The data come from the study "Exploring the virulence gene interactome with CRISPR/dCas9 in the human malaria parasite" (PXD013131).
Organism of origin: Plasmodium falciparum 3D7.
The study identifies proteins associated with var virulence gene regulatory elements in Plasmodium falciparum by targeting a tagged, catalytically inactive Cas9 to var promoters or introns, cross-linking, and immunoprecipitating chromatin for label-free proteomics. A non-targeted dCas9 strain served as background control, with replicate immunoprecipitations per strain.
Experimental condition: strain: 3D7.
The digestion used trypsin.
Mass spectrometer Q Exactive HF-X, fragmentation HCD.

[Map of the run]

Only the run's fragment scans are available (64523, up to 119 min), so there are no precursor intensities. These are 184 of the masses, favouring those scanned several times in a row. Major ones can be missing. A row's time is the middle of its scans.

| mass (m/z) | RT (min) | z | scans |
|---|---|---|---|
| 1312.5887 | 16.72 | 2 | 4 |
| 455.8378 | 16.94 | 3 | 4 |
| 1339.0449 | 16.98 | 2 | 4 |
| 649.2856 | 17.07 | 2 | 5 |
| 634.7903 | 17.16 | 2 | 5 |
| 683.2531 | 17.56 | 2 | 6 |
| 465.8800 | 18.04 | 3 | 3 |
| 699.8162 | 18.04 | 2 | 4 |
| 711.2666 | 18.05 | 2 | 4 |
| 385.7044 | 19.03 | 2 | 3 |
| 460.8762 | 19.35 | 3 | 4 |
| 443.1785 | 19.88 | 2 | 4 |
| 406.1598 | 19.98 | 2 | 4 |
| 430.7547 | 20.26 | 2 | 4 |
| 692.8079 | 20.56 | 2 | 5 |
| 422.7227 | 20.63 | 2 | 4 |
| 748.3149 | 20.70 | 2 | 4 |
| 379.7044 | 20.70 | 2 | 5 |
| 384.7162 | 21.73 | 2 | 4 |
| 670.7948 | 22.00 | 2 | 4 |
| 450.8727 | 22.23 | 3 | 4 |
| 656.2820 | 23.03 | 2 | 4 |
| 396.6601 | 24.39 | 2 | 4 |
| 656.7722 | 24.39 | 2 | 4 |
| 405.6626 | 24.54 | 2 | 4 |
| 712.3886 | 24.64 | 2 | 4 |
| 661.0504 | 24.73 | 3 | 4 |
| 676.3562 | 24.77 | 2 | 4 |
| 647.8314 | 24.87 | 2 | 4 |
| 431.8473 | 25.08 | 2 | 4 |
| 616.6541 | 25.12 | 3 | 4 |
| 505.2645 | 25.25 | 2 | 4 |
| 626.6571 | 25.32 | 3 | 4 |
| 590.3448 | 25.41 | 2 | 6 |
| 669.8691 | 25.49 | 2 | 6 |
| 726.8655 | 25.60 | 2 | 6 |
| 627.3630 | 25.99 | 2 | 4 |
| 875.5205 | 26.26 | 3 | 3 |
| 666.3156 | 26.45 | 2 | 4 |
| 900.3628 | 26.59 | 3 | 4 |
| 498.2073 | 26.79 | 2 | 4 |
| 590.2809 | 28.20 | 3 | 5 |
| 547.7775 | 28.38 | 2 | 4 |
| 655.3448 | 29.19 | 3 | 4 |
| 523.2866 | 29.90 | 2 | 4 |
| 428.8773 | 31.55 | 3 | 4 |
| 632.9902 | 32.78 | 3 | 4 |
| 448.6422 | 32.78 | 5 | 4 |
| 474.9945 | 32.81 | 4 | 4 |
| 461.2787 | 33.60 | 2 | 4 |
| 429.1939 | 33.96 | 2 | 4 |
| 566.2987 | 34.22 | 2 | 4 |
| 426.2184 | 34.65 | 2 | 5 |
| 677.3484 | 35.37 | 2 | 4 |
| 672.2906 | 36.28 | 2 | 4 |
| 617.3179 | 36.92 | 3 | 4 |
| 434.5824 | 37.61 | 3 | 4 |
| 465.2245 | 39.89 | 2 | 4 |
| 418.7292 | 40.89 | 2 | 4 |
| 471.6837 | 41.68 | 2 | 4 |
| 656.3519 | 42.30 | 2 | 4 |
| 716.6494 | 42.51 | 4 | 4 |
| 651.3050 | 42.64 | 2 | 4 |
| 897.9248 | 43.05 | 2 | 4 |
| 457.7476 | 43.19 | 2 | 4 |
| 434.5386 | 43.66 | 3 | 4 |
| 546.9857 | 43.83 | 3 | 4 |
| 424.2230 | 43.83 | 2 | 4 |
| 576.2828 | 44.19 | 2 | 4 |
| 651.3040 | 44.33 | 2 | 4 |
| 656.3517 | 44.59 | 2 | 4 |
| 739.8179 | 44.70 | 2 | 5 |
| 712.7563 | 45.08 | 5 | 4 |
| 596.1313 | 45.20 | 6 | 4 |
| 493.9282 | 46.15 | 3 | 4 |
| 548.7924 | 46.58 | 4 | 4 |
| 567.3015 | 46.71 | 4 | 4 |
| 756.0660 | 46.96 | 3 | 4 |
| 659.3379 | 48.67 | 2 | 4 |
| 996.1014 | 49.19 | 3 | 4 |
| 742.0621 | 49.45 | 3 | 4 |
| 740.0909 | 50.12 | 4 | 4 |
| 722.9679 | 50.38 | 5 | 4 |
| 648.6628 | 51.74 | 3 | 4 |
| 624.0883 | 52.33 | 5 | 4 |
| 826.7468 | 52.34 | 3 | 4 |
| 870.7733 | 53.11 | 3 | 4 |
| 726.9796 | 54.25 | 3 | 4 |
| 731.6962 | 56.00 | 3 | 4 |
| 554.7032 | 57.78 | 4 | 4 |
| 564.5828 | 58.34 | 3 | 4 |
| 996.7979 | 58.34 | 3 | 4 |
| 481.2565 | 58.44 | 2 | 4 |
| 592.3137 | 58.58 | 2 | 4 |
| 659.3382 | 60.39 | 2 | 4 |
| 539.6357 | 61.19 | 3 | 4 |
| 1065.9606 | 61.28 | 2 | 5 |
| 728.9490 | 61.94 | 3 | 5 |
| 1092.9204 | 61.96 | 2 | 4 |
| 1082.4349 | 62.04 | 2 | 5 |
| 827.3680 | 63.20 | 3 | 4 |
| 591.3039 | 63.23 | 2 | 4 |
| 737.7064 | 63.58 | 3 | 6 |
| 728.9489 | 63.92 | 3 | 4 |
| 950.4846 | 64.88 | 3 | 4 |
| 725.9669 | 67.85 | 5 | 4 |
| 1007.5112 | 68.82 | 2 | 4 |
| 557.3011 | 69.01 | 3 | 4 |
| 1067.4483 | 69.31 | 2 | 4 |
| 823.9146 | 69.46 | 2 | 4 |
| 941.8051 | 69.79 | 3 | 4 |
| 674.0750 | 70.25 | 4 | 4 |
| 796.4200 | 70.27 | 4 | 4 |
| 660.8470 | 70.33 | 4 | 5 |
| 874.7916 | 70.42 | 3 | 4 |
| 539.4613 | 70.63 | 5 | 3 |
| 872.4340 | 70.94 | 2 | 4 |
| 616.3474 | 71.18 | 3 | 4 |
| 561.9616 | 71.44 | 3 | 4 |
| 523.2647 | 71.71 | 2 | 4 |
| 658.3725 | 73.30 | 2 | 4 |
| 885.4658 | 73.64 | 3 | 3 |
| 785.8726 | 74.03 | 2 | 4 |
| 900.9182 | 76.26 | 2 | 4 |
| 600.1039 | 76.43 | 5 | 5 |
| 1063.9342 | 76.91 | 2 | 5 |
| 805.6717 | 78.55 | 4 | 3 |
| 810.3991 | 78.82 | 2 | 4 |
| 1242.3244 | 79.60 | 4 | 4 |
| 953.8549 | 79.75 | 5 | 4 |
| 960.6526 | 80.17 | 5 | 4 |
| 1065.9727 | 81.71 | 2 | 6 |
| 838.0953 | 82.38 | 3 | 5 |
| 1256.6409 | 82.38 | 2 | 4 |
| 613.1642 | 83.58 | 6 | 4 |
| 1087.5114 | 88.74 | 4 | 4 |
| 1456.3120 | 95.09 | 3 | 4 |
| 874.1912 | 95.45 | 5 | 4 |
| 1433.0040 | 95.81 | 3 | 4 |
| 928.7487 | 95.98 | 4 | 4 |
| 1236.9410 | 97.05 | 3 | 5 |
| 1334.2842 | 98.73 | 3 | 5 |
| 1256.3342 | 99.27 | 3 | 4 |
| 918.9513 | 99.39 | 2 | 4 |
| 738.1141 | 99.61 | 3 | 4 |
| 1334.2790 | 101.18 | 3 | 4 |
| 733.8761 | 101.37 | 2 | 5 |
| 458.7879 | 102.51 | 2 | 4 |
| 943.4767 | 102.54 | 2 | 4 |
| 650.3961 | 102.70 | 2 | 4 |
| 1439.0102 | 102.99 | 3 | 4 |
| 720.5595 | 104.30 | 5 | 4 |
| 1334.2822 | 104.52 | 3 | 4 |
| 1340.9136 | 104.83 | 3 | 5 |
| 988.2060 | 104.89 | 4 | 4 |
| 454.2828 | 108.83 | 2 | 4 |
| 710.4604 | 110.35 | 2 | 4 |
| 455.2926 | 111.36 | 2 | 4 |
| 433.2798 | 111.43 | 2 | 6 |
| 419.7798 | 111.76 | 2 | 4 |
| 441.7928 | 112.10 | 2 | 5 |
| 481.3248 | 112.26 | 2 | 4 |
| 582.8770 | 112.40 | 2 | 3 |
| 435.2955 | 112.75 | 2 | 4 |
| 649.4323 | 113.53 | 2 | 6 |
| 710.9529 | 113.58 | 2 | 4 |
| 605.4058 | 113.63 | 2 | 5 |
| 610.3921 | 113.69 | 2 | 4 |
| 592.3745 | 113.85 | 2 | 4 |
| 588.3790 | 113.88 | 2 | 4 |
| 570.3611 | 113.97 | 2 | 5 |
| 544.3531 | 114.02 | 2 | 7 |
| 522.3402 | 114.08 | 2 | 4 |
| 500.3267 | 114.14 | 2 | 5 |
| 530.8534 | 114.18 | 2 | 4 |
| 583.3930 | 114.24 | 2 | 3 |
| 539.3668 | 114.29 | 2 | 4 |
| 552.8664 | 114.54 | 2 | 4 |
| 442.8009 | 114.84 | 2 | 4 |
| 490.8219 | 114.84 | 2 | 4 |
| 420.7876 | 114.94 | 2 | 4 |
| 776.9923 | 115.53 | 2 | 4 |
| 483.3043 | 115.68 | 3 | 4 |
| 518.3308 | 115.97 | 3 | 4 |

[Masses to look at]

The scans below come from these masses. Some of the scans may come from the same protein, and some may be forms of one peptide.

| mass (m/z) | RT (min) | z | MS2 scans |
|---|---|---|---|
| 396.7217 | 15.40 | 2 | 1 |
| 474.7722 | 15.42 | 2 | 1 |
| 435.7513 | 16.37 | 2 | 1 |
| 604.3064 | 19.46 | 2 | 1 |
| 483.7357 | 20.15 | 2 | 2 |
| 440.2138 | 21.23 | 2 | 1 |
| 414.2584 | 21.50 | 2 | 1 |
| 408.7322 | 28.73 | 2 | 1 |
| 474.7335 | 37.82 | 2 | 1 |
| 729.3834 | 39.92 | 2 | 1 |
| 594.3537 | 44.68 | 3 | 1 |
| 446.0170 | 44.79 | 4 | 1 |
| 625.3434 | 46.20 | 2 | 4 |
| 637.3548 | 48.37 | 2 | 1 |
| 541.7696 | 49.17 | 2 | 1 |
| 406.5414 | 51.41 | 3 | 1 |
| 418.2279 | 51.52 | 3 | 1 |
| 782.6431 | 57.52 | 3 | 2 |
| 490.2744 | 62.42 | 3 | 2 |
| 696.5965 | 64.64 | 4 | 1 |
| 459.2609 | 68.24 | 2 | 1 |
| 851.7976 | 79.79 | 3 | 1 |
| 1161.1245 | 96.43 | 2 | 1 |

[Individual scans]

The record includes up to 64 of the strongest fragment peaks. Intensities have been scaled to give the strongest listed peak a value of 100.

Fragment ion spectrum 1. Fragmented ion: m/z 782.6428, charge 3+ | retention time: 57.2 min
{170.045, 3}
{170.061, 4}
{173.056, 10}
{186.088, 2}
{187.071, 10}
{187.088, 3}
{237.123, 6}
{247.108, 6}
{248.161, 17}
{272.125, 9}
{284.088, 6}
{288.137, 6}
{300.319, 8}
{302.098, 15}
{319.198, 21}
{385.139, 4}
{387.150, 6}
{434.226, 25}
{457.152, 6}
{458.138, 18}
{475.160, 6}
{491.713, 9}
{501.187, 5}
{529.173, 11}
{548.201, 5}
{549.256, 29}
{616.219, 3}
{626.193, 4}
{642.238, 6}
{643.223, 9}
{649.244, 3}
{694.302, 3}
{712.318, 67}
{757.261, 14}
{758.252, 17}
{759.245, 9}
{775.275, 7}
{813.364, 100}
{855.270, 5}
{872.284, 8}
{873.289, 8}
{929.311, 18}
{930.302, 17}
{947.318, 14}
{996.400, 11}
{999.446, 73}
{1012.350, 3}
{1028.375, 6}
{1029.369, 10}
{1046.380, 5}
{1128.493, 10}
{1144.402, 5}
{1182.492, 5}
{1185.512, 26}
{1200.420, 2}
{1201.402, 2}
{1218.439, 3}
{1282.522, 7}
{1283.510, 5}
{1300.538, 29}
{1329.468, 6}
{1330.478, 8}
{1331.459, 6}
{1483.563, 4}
Peptide call: unidentified

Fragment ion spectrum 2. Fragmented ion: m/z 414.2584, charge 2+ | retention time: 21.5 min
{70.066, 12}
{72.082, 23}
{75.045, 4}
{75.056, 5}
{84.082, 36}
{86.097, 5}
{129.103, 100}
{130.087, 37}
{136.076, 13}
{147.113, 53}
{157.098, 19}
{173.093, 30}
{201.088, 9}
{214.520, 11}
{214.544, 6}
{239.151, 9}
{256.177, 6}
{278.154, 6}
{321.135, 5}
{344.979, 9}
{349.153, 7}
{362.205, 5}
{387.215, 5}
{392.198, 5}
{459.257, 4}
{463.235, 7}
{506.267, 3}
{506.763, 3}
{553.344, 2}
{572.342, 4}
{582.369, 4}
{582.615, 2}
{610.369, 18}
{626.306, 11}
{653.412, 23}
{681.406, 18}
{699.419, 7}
Peptide call: VRLPSGAK
Confidence: confident, 99%
From: 60S ribosomal protein L2 (PF3D7_0516900, Q8I3T9)
Peak annotations:
y1-H2O: 129.10
y1: 147.11
y1-NH3: 130.09
imm. K-NH3: 84.08
y4-NH3^2: 173.09
imm. V: 72.08
a7: 653.41
b7: 681.41
b6: 610.37
imm. P: 70.07
b2-NH3: 239.15
b2: 256.18
imm. L/I: 86.10
y4: 362.21
y6: 572.34
y5: 459.26
a6: 582.37
b5: 553.34

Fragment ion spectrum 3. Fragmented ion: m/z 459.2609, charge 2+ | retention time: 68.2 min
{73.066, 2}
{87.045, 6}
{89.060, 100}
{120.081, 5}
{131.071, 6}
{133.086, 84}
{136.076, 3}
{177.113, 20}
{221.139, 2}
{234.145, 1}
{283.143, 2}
Peptide call: YFLFLSK
Confidence: possible, 60%
Other possibilities: something unlisted (possible, 40%)
From: Uncharacterized protein (PF3D7_1450500, Q8IKX1), if the peptide is right
Peak annotations:
imm. F: 120.08
imm. Y: 136.08
a2: 283.14
y2: 234.15

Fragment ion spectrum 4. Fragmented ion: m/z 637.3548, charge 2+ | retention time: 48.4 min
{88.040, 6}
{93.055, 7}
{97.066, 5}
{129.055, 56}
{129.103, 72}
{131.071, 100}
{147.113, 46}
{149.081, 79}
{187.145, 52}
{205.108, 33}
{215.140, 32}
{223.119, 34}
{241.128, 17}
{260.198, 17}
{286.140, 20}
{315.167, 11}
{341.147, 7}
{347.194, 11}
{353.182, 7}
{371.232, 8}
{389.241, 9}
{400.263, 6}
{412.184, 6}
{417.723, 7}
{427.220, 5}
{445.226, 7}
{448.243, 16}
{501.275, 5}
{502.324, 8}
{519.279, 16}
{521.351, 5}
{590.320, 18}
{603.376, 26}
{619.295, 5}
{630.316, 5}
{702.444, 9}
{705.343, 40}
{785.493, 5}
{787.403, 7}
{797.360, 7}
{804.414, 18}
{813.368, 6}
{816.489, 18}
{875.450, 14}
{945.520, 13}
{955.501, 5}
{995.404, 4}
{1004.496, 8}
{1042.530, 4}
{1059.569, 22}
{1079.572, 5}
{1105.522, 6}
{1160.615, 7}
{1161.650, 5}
Peptide call: LTNENVTIELK
Confidence: confident, 99%
From: Small nuclear ribonucleoprotein Sm D1 (PF3D7_1125500, Q8IIA8)
Peak annotations:
y1-H2O: 129.10
a2: 187.15
y1: 147.11
b2: 215.14
y5: 603.38
y9: 1059.57
y7: 816.49
y2: 260.20
y8: 945.52
NVT internal: 315.17
y6: 702.44
y3: 389.24
y4: 502.32
y3-H2O: 371.23
y10: 1160.62
y9-NH3: 1042.53

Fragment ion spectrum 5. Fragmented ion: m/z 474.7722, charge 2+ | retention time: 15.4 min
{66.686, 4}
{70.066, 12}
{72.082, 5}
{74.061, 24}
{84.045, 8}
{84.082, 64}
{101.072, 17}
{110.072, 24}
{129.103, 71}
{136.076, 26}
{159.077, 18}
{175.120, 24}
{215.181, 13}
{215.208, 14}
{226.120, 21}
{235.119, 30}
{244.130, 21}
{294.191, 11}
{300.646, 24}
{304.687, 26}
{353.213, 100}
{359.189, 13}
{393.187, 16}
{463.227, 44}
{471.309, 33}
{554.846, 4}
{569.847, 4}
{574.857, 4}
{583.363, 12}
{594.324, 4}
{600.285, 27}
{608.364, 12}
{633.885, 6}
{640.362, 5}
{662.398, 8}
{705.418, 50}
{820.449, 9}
Peptide call: KDPHAPKR
Confidence: confident, 99%
From: High mobility group protein B1 (PF3D7_1202900, Q8I616)
Peak annotations:
y6^2: 353.21
imm. K-NH3: 84.08
y6: 705.42
y4: 471.31
PH internal: 235.12
y5^2: 304.69
imm. H: 110.07
y1: 175.12
b2-H2O: 226.12
b2: 244.13
y5: 608.36
imm. P: 70.07
y7: 820.45

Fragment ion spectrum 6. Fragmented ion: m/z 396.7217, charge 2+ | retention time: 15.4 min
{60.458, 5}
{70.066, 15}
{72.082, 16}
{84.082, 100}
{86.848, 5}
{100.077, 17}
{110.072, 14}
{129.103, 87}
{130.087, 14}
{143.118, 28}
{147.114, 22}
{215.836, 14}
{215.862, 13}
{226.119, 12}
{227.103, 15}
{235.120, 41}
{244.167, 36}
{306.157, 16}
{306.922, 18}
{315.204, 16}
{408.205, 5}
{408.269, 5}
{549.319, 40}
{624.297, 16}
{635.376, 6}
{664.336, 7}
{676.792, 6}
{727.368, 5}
Peptide call: KDPHAPK
Confidence: confident, 99%
From: High mobility group protein B1 (PF3D7_1202900, Q8I616)
Peak annotations:
imm. K-NH3: 84.08
y1-H2O: 129.10
y5: 549.32
y2: 244.17
y1: 147.11
PHA internal: 306.16
y3: 315.20
imm. P: 70.07
b2-NH3: 227.10
y1-NH3: 130.09
imm. H: 110.07
b2-H2O: 226.12

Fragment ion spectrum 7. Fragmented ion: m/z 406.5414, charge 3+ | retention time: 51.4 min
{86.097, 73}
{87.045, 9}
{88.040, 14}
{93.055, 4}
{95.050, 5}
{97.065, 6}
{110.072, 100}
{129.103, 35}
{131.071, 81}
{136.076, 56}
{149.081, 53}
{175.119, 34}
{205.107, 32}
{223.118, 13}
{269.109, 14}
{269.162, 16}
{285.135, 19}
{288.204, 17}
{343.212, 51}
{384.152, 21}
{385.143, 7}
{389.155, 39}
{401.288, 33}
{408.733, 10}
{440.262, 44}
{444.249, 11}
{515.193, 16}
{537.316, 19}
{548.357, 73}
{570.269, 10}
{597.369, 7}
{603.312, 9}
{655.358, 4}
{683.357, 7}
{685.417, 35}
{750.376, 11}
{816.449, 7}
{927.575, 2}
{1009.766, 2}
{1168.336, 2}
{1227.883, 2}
Peptide call: QSDAMHFLLR
Confidence: confident, 99%
From: Ribosomal protein L15 (PF3D7_0415900, C0H4A6)
Peak annotations:
imm. H: 110.07
y4: 548.36
imm. L/I: 86.10
y5^2: 343.21
y5: 685.42
y1: 175.12
y3: 401.29
b4-H2O: 384.15
y2: 288.20
b5-H2O: 515.19
imm. D: 88.04
MH internal: 269.11
y7^2: 444.25
y6^2: 408.73
y6: 816.45
Looks chimeric with: FHLDGIPPAPR/3 at m/z 407.22, with b2 285.14, y4 440.26, y5 537.32, b5 570.27, b6 683.36

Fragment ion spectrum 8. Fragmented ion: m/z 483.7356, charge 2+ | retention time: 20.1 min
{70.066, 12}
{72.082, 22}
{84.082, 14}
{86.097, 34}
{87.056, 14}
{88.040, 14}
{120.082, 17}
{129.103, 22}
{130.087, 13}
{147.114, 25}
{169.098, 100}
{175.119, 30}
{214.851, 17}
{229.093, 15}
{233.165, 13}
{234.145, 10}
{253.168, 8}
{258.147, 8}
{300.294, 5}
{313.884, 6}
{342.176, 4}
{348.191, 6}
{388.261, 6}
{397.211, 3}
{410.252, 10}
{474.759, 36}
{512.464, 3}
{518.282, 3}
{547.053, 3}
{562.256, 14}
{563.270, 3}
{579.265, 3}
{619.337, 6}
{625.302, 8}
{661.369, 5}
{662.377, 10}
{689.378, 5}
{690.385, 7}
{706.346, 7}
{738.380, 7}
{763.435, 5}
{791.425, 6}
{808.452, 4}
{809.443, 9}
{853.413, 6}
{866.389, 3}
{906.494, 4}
Peptide call: NNLNNYSK
Confidence: confident, 99%
From: Eukaryotic translation initiation factor 3 subunit B (PF3D7_0517700, Q8I3T1)
Peak annotations:
imm. L/I: 86.10
y1: 147.11
y1-H2O: 129.10
b2: 229.09
a1: 87.06
imm. K-NH3: 84.08
y1-NH3: 130.09
y2: 234.15
y5: 625.30
y6: 738.38
b3: 342.18
y3: 397.21

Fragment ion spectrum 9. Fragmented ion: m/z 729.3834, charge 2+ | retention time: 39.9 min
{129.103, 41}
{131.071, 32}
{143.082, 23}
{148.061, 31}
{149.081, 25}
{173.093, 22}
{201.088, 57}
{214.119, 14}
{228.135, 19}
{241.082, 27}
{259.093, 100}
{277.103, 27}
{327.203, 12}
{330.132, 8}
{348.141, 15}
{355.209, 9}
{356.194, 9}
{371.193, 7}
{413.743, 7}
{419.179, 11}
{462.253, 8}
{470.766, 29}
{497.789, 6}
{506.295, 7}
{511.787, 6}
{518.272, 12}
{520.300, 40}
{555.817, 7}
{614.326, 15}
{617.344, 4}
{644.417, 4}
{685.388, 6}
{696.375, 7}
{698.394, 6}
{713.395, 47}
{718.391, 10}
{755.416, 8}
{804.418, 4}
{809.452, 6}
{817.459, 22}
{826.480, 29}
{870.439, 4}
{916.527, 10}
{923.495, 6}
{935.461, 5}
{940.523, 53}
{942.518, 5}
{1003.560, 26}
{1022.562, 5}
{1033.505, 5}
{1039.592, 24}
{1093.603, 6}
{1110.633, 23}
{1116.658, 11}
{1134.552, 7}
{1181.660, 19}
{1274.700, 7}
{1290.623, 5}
Peptide call: KTANQAVINVAAEE
Confidence: confident, 99%
From: Large ribosomal subunit protein uL4 (PF3D7_0507100, Q8I431)
Peak annotations:
y2-H2O: 259.09
AE internal: 201.09
b9: 940.52
b7: 713.40
b10^2: 520.30
y1: 148.06
b8: 826.48
b9^2: 470.77
y2: 277.10
b10: 1039.59
AA internal: 143.08
b11: 1110.63
TA internal: 173.09
b12: 1181.66
IN internal: 228.14
b6: 614.33
y3: 348.14
NV internal: 214.12
VIN internal: 327.20
y4: 419.18
NVAA internal: 356.19
b9-NH3^2: 462.25
y3-H2O: 330.13
b7-NH3: 696.38
b8^2: 413.74
b11^2: 555.82
VAAE internal: 371.19
b10-NH3^2: 511.79
b8-NH3: 809.45
b9-NH3: 923.50
b11-NH3: 1093.60
b10-NH3: 1022.56

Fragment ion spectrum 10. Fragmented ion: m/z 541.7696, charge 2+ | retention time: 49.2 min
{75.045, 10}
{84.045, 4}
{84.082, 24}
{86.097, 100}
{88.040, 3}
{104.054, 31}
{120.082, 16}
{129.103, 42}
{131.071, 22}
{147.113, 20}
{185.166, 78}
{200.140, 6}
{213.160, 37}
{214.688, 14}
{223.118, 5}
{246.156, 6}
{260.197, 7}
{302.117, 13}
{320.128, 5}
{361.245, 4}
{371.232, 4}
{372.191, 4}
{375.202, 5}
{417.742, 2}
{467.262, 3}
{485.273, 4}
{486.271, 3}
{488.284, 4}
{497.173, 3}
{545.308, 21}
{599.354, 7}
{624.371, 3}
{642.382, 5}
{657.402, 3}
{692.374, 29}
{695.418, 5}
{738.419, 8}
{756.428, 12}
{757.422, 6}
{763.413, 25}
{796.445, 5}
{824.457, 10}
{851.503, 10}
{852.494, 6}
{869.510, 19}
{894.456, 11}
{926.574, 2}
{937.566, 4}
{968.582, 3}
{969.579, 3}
Peptide call: STMAFGIEAR
Confidence: confident, 99%
From: asparagine synthase (glutamine-hydrolyzing) (PF3D7_0309500, O77330)
Peak annotations:
imm. L/I: 86.10
imm. M: 104.05
y6: 692.37
y7: 763.41
y5: 545.31
imm. F: 120.08
b3-H2O: 302.12
y8: 894.46
y2: 246.16
b3: 320.13
y3: 375.20
imm. E-H2O: 84.05
y4: 488.28

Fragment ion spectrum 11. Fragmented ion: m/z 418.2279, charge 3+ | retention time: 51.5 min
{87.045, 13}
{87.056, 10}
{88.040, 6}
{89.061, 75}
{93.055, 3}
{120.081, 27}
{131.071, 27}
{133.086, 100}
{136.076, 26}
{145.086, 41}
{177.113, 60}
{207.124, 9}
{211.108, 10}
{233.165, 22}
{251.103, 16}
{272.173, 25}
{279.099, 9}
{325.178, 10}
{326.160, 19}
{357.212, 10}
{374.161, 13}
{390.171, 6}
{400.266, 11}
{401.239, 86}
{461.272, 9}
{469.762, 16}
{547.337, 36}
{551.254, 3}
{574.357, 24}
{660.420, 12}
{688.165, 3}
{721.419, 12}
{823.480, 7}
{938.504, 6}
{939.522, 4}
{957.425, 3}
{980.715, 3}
Peptide call: NSLDYIFKPR
Confidence: confident, 99%
From: Succinyl-CoA ligase, putative (PF3D7_1437700, Q8IL89)
Peak annotations:
y4: 547.34
imm. F: 120.08
imm. Y: 136.08
y2: 272.17
y7^2: 469.76
y5: 660.42
y3: 400.27
a1: 87.06
y6: 823.48
imm. D: 88.04
y7: 938.50

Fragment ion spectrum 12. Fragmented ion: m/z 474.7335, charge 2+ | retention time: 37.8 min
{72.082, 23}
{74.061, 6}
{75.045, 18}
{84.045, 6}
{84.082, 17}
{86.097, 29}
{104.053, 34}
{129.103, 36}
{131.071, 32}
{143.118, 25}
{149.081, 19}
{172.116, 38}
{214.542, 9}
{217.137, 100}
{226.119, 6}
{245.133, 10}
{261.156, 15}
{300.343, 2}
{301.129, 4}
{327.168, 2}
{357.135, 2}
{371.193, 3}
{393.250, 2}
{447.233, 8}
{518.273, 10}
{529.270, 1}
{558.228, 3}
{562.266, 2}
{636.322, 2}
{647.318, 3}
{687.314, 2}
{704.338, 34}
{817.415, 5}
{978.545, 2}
Peptide call: MIGEAWNK
Confidence: confident, 99%
From: High mobility group protein B1 (PF3D7_1202900, Q8I616)
Peak annotations:
a2: 217.14
y1-H2O: 129.10
imm. M: 104.05
y6: 704.34
imm. L/I: 86.10
imm. K-NH3: 84.08
y2: 261.16
y4: 518.27
b2: 245.13
y3: 447.23
imm. E-H2O: 84.05
y7: 817.42
WN internal: 301.13
y5: 647.32
IGEA internal: 371.19
y6-NH3: 687.31

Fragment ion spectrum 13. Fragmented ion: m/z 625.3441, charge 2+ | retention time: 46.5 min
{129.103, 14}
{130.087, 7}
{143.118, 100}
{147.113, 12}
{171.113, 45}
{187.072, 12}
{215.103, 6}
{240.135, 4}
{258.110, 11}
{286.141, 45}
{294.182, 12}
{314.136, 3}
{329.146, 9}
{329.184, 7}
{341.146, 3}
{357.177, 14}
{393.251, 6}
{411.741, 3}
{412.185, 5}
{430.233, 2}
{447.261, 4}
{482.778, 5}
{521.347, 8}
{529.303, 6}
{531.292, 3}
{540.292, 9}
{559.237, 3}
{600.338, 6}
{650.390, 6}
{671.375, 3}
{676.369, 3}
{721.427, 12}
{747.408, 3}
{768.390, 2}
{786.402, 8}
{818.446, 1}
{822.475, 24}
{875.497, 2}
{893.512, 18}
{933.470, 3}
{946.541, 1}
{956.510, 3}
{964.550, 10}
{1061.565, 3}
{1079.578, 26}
Peptide call: unassigned

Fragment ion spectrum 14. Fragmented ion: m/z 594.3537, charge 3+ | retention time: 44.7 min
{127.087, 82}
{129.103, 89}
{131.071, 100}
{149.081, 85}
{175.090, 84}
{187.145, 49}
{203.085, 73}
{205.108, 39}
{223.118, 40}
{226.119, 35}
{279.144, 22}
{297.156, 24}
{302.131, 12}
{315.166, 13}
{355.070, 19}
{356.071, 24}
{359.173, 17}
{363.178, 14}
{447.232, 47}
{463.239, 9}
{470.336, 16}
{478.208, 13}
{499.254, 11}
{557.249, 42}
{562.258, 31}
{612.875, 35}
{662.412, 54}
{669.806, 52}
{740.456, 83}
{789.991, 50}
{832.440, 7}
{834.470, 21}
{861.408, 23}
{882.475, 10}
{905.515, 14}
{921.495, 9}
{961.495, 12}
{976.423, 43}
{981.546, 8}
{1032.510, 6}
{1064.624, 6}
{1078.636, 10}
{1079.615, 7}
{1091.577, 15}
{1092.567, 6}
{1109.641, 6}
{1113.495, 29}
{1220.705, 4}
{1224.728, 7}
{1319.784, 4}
Peptide call: AMVGVVGAGGRIDKPILK
Confidence: probable, 90%
From: 60S ribosomal protein L2 (PF3D7_0516900, Q8I3T9)
Peak annotations:
y1-H2O: 129.10
a2: 175.09
y15^2: 740.46
b2: 203.09
y13^2: 662.41
y16^2: 789.99
y3^2: 187.15
y12^2: 612.88
b4: 359.17
y4: 470.34

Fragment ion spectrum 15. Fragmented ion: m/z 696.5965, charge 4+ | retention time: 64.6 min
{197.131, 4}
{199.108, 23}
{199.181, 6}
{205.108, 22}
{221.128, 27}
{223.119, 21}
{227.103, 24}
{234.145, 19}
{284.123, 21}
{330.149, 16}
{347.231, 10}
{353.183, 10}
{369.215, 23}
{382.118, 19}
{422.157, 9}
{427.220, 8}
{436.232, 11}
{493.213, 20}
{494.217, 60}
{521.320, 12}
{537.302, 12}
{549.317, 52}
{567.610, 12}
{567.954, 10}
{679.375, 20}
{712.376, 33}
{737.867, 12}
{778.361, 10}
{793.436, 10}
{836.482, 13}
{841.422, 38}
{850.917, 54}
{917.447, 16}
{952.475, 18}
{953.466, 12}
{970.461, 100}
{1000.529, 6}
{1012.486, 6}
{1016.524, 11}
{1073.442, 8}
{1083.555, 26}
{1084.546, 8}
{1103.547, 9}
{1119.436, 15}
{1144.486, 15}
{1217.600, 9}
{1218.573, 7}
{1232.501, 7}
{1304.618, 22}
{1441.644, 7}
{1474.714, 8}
Peptide call: HIQGIYEEIPEGLSNSVENHYLNK
Confidence: confident, 99%
From: Succinyl-CoA ligase, putative (PF3D7_1437700, Q8IL89)
Peak annotations:
b8: 970.46
y15^2: 850.92
b5: 549.32
b7: 841.42
b6: 712.38
b9: 1083.56
PE internal: 227.10
PE-CO internal: 199.11
y11: 1304.62
PEG internal: 284.12
y7: 917.45
y4: 537.30
y15^3: 567.61
a5: 521.32
y13^2: 737.87
y8: 1016.52
b4: 436.23
y10: 1217.60
YEE internal: 422.16
y9: 1103.55
y13: 1474.71

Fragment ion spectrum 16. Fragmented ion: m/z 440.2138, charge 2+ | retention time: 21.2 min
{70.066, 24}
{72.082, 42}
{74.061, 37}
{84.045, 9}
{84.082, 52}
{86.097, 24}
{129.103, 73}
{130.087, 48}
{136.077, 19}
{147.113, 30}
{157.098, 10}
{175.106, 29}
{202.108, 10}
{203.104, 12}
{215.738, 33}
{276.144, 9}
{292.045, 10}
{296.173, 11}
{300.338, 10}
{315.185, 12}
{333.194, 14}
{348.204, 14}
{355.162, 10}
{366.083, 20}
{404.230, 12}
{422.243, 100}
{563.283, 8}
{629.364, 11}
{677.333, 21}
Peptide call: TTNETWK
Confidence: probable, 95%
From: H(+)-exporting diphosphatase (PF3D7_1456800, Q8IKR1)
Peak annotations:
y1-H2O: 129.10
imm. K-NH3: 84.08
y1-NH3: 130.09
a1: 74.06
y1: 147.11
a2: 175.11
y5: 677.33
y2: 333.19
b2: 203.10
y2-H2O: 315.19
imm. E-H2O: 84.05
y4: 563.28

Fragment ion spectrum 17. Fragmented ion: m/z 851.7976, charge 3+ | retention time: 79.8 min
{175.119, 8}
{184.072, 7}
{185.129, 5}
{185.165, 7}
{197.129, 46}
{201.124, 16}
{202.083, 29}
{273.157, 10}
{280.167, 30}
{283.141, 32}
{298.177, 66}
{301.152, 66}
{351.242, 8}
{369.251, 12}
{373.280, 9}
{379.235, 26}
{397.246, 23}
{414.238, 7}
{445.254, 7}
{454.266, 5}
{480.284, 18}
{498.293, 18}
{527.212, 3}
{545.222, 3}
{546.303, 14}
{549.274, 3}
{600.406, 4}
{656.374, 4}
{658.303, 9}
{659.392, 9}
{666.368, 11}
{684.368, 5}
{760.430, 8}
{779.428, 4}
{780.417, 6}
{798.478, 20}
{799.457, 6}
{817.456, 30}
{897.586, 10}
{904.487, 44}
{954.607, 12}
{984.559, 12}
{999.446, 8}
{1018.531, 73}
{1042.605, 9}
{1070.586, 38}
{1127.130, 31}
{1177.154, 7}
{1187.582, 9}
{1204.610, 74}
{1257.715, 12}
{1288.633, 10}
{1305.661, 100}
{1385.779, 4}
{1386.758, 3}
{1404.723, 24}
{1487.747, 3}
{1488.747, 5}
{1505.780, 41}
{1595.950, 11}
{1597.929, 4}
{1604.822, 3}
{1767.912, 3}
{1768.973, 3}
Peptide call: NSVIGDTVGDPLKDTSGPSLNILIK
Confidence: probable, 90%
From: H(+)-exporting diphosphatase (PF3D7_1456800, Q8IKR1)
Peak annotations:
PSL internal: 298.18
b3: 301.15
y21^2: 1070.59
b3-H2O: 283.14
y22^2: 1127.13
PSL-H2O internal: 280.17
b2: 202.08
y15^2: 798.48
y12: 1257.72
y9: 954.61
y19^2: 984.56
y15: 1595.95
y8: 897.59
a3: 273.16
y3: 373.28
b4: 414.24
b2-H2O: 184.07
DPLK internal: 454.27
y5: 600.41

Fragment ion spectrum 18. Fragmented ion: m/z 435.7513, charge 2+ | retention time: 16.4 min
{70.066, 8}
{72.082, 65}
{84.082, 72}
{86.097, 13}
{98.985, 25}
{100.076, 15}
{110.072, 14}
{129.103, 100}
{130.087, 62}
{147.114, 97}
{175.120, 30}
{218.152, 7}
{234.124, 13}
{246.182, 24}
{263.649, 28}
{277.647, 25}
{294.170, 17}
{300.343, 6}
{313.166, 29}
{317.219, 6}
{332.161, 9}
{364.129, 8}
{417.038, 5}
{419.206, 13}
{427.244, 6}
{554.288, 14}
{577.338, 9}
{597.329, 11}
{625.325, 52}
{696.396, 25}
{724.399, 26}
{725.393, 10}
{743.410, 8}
Peptide call: RHPYAVK
Confidence: confident, 98%
From: Large ribosomal subunit protein uL4 (PF3D7_0507100, Q8I431)
Peak annotations:
y1-H2O: 129.10
y1: 147.11
imm. K-NH3: 84.08
imm. V: 72.08
y1-NH3: 130.09
b5: 625.33
b5^2: 313.17
b6: 724.40
b4^2: 277.65
a6: 696.40
y2: 246.18
b2: 294.17
imm. H: 110.07
b4: 554.29
a5: 597.33
y5: 577.34
PYA internal: 332.16
imm. P: 70.07
y3: 317.22
precursor-NH3^2: 427.24

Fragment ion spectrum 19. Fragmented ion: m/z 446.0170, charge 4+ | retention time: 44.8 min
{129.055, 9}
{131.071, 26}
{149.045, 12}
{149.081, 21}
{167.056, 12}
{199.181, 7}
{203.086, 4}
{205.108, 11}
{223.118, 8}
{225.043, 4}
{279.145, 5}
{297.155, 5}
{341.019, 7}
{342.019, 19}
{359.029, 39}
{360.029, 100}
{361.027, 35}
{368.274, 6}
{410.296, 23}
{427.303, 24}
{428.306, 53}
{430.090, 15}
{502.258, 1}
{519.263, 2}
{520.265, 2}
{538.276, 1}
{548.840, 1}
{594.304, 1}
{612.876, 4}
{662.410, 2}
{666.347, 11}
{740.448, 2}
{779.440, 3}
Same neutral mass as scan 14, at another charge and at about the same time. The peaks in common include scan 14's b2, y12^2, y13^2 and y15^2.
Peptide call: AMVGVVGAGGRIDKPILK
Confidence: probable, 90%
From: 60S ribosomal protein L2 (PF3D7_0516900, Q8I3T9)
Peak annotations:
y12^2: 612.88
b2: 203.09
y13^2: 662.41
y15^2: 740.45
y10^2: 548.84

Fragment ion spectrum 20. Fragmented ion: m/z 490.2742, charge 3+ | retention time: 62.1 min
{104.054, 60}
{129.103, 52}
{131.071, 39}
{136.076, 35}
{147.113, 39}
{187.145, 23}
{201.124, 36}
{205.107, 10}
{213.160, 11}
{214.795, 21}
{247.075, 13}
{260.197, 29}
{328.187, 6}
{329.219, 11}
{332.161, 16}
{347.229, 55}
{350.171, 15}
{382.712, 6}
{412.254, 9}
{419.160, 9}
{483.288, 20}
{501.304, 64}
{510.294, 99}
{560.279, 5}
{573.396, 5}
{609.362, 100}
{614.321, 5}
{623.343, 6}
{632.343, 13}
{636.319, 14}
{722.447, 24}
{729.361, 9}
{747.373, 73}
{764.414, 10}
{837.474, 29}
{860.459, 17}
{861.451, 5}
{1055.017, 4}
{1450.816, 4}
Peptide call: KTVTAMDIVYSLK
Confidence: confident, 99%
From: Histone H4 (PF3D7_1105000, Q8IIV2)
Peak annotations:
y5: 609.36
y4: 510.29
b7: 747.37
b5: 501.30
imm. M: 104.05
y3: 347.23
y1-H2O: 129.10
y1: 147.11
TV internal: 201.12
imm. Y: 136.08
y2: 260.20
y7: 837.47
y6: 722.45
b5-H2O: 483.29
b8: 860.46
VYS-H2O internal: 332.16
VYS internal: 350.17
b6: 632.34
MD internal: 247.08
IV internal: 213.16
b3: 329.22
b4-H2O: 412.25
TAMD internal: 419.16
b7-H2O: 729.36
DIV internal: 328.19

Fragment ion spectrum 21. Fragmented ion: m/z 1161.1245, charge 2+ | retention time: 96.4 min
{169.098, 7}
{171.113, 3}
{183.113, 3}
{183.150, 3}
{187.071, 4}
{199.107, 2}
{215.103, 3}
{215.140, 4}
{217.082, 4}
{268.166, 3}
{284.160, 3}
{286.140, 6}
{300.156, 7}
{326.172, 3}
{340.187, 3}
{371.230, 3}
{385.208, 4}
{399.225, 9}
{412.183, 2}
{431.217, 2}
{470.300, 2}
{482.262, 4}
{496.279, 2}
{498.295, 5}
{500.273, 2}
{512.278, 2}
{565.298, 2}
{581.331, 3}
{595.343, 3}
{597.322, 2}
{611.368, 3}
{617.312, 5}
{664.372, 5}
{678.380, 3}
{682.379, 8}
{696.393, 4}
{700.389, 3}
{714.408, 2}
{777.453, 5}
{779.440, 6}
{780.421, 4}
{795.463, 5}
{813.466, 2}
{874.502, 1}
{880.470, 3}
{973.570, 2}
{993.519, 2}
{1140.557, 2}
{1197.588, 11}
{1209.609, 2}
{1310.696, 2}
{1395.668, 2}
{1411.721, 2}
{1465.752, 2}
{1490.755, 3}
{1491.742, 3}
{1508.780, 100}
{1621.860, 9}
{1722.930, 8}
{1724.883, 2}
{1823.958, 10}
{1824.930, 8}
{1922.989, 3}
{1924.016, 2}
Peptide call: LGEVVTTIPTIGFNVETVEFR
Confidence: confident, 99%
From: ADP-ribosylation factor 1 (ARF1, Q7KQL3)
Peak annotations:
y13: 1508.78
y10: 1197.59
y16: 1823.96
y14: 1621.86
b4: 399.23
b7-H2O: 682.38
y15: 1722.93
b3: 300.16
GEV internal: 286.14
b8-H2O: 795.46
b5: 498.30
GE internal: 187.07
TI internal: 215.14
GEVV internal: 385.21
b2: 171.11
y13-NH3: 1491.74
b6-H2O: 581.33
b7: 700.39
a4: 371.23
y13-H2O: 1490.76
PT internal: 199.11
y9: 1140.56
y12: 1411.72
a5: 470.30
b8: 813.47
y11: 1310.70

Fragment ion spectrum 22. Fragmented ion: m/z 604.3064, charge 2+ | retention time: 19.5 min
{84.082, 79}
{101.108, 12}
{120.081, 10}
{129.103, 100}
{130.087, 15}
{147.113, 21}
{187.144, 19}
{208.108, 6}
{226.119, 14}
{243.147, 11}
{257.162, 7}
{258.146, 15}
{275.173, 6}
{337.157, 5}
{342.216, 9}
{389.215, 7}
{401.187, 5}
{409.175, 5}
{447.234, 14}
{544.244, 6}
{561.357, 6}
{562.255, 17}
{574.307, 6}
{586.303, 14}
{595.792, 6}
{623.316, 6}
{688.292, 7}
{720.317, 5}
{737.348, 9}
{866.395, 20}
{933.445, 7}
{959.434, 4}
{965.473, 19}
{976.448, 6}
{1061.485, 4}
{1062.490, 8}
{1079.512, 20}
Peptide call: KNVENSFNQK
Confidence: confident, 99%
From: Eukaryotic translation initiation factor 3 subunit B (PF3D7_0517700, Q8I3T1)
Peak annotations:
y1-H2O: 129.10
imm. K-NH3: 84.08
y1: 147.11
y7: 866.40
y9: 1079.51
y8: 965.47
y2-NH3: 258.15
y1-NH3: 130.09
b2-NH3: 226.12
a1: 101.11
b2: 243.15
imm. F: 120.08
y6: 737.35
b3: 342.22
y9-NH3: 1062.49
y3: 389.22
b8: 933.45
y2-H2O: 257.16
precursor-NH3^2: 595.79
y2: 275.17
y5: 623.32
y6-NH3: 720.32
b9: 1061.49

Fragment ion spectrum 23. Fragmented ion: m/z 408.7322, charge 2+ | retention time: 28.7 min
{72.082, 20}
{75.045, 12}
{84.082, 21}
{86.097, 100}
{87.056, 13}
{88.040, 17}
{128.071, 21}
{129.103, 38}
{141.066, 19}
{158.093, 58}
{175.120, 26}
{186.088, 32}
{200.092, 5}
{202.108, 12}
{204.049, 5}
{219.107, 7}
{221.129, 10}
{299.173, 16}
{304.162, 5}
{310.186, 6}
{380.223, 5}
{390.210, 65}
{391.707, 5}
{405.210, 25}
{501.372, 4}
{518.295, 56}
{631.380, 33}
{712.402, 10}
Peptide call: NALLTER
Confidence: confident, 99%
From: Eukaryotic translation initiation factor 3 subunit B (PF3D7_0517700, Q8I3T1)
Peak annotations:
imm. L/I: 86.10
a2: 158.09
y4: 518.30
y5: 631.38
b2: 186.09
y1: 175.12
y3: 405.21
b3: 299.17
a1: 87.06
y2: 304.16

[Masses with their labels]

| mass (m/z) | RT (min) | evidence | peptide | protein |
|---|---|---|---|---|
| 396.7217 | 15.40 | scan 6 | KDPHAPK | High mobility group protein B1 (Q8I616) |
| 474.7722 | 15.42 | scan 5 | KDPHAPKR | High mobility group protein B1 (Q8I616) |
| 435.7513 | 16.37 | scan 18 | RHPYAVK | Large ribosomal subunit protein uL4 (Q8I431) |
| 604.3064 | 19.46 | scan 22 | KNVENSFNQK | Eukaryotic translation initiation factor 3 subunit B (Q8I3T1) |
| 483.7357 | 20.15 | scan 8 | NNLNNYSK | Eukaryotic translation initiation factor 3 subunit B (Q8I3T1) |
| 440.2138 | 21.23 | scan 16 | TTNETWK | H(+)-exporting diphosphatase (Q8IKR1) |
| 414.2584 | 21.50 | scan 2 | VRLPSGAK | 60S ribosomal protein L2 (Q8I3T9) |
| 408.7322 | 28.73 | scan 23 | NALLTER | Eukaryotic translation initiation factor 3 subunit B (Q8I3T1) |
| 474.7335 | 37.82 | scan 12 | MIGEAWNK | High mobility group protein B1 (Q8I616) |
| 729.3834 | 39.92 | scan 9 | KTANQAVINVAAEE | Large ribosomal subunit protein uL4 (Q8I431) |
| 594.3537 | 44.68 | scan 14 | AMVGVVGAGGRIDKPILK | 60S ribosomal protein L2 (Q8I3T9) |
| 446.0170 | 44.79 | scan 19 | AMVGVVGAGGRIDKPILK | 60S ribosomal protein L2 (Q8I3T9) |
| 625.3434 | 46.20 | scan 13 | unlabelled | - |
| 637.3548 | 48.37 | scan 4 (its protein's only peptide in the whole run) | LTNENVTIELK | Small nuclear ribonucleoprotein Sm D1 (Q8IIA8) (rests on one peptide) |
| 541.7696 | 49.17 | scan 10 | STMAFGIEAR | asparagine synthase (glutamine-hydrolyzing) (O77330) |
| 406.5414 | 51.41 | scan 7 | QSDAMHFLLR | Ribosomal protein L15 (C0H4A6) |
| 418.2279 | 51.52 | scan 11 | NSLDYIFKPR | Succinyl-CoA ligase, putative (Q8IL89) |
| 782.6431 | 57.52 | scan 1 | unlabelled | - |
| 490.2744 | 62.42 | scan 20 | KTVTAMDIVYSLK | Histone H4 (Q8IIV2) |
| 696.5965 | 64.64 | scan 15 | HIQGIYEEIPEGLSNSVENHYLNK | Succinyl-CoA ligase, putative (Q8IL89) |
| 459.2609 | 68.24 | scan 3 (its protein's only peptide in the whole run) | YFLFLSK (uncertain) | Uncharacterized protein (Q8IKX1), if the peptide is right (rests on one peptide) |
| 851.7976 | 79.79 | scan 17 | NSVIGDTVGDPLKDTSGPSLNILIK | H(+)-exporting diphosphatase (Q8IKR1) |
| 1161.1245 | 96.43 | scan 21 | LGEVVTTIPTIGFNVETVEFR | ARF1 |

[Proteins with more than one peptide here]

- Scans 2, 14 and 19: 2 peptides of 60S ribosomal protein L2 (PF3D7_0516900, Q8I3T9). These scans cover residues 148-155 and 164-181 of its 260 residues.
- Scans 5, 6 and 12: 3 peptides of High mobility group protein B1 (PF3D7_1202900, Q8I616). These scans cover residues 16-23 and 56-63 of its 97 residues.
- Scans 8, 22 and 23: 3 peptides of Eukaryotic translation initiation factor 3 subunit B (PF3D7_0517700, Q8I3T1). These scans cover residues 629-636 and 651-667 of its 716 residues.
- Scans 9 and 18: 2 peptides of Large ribosomal subunit protein uL4 (PF3D7_0507100, Q8I431). These scans cover residues 49-55 and 398-411 of its 411 residues.
- Scans 11 and 15: 2 peptides of Succinyl-CoA ligase, putative (PF3D7_1437700, Q8IL89). These scans cover residues 35-44 and 488-511 of its 973 residues.
- Scans 16 and 17: 2 peptides of H(+)-exporting diphosphatase (PF3D7_1456800, Q8IKR1). These scans cover residues 121-127 and 666-690 of its 717 residues.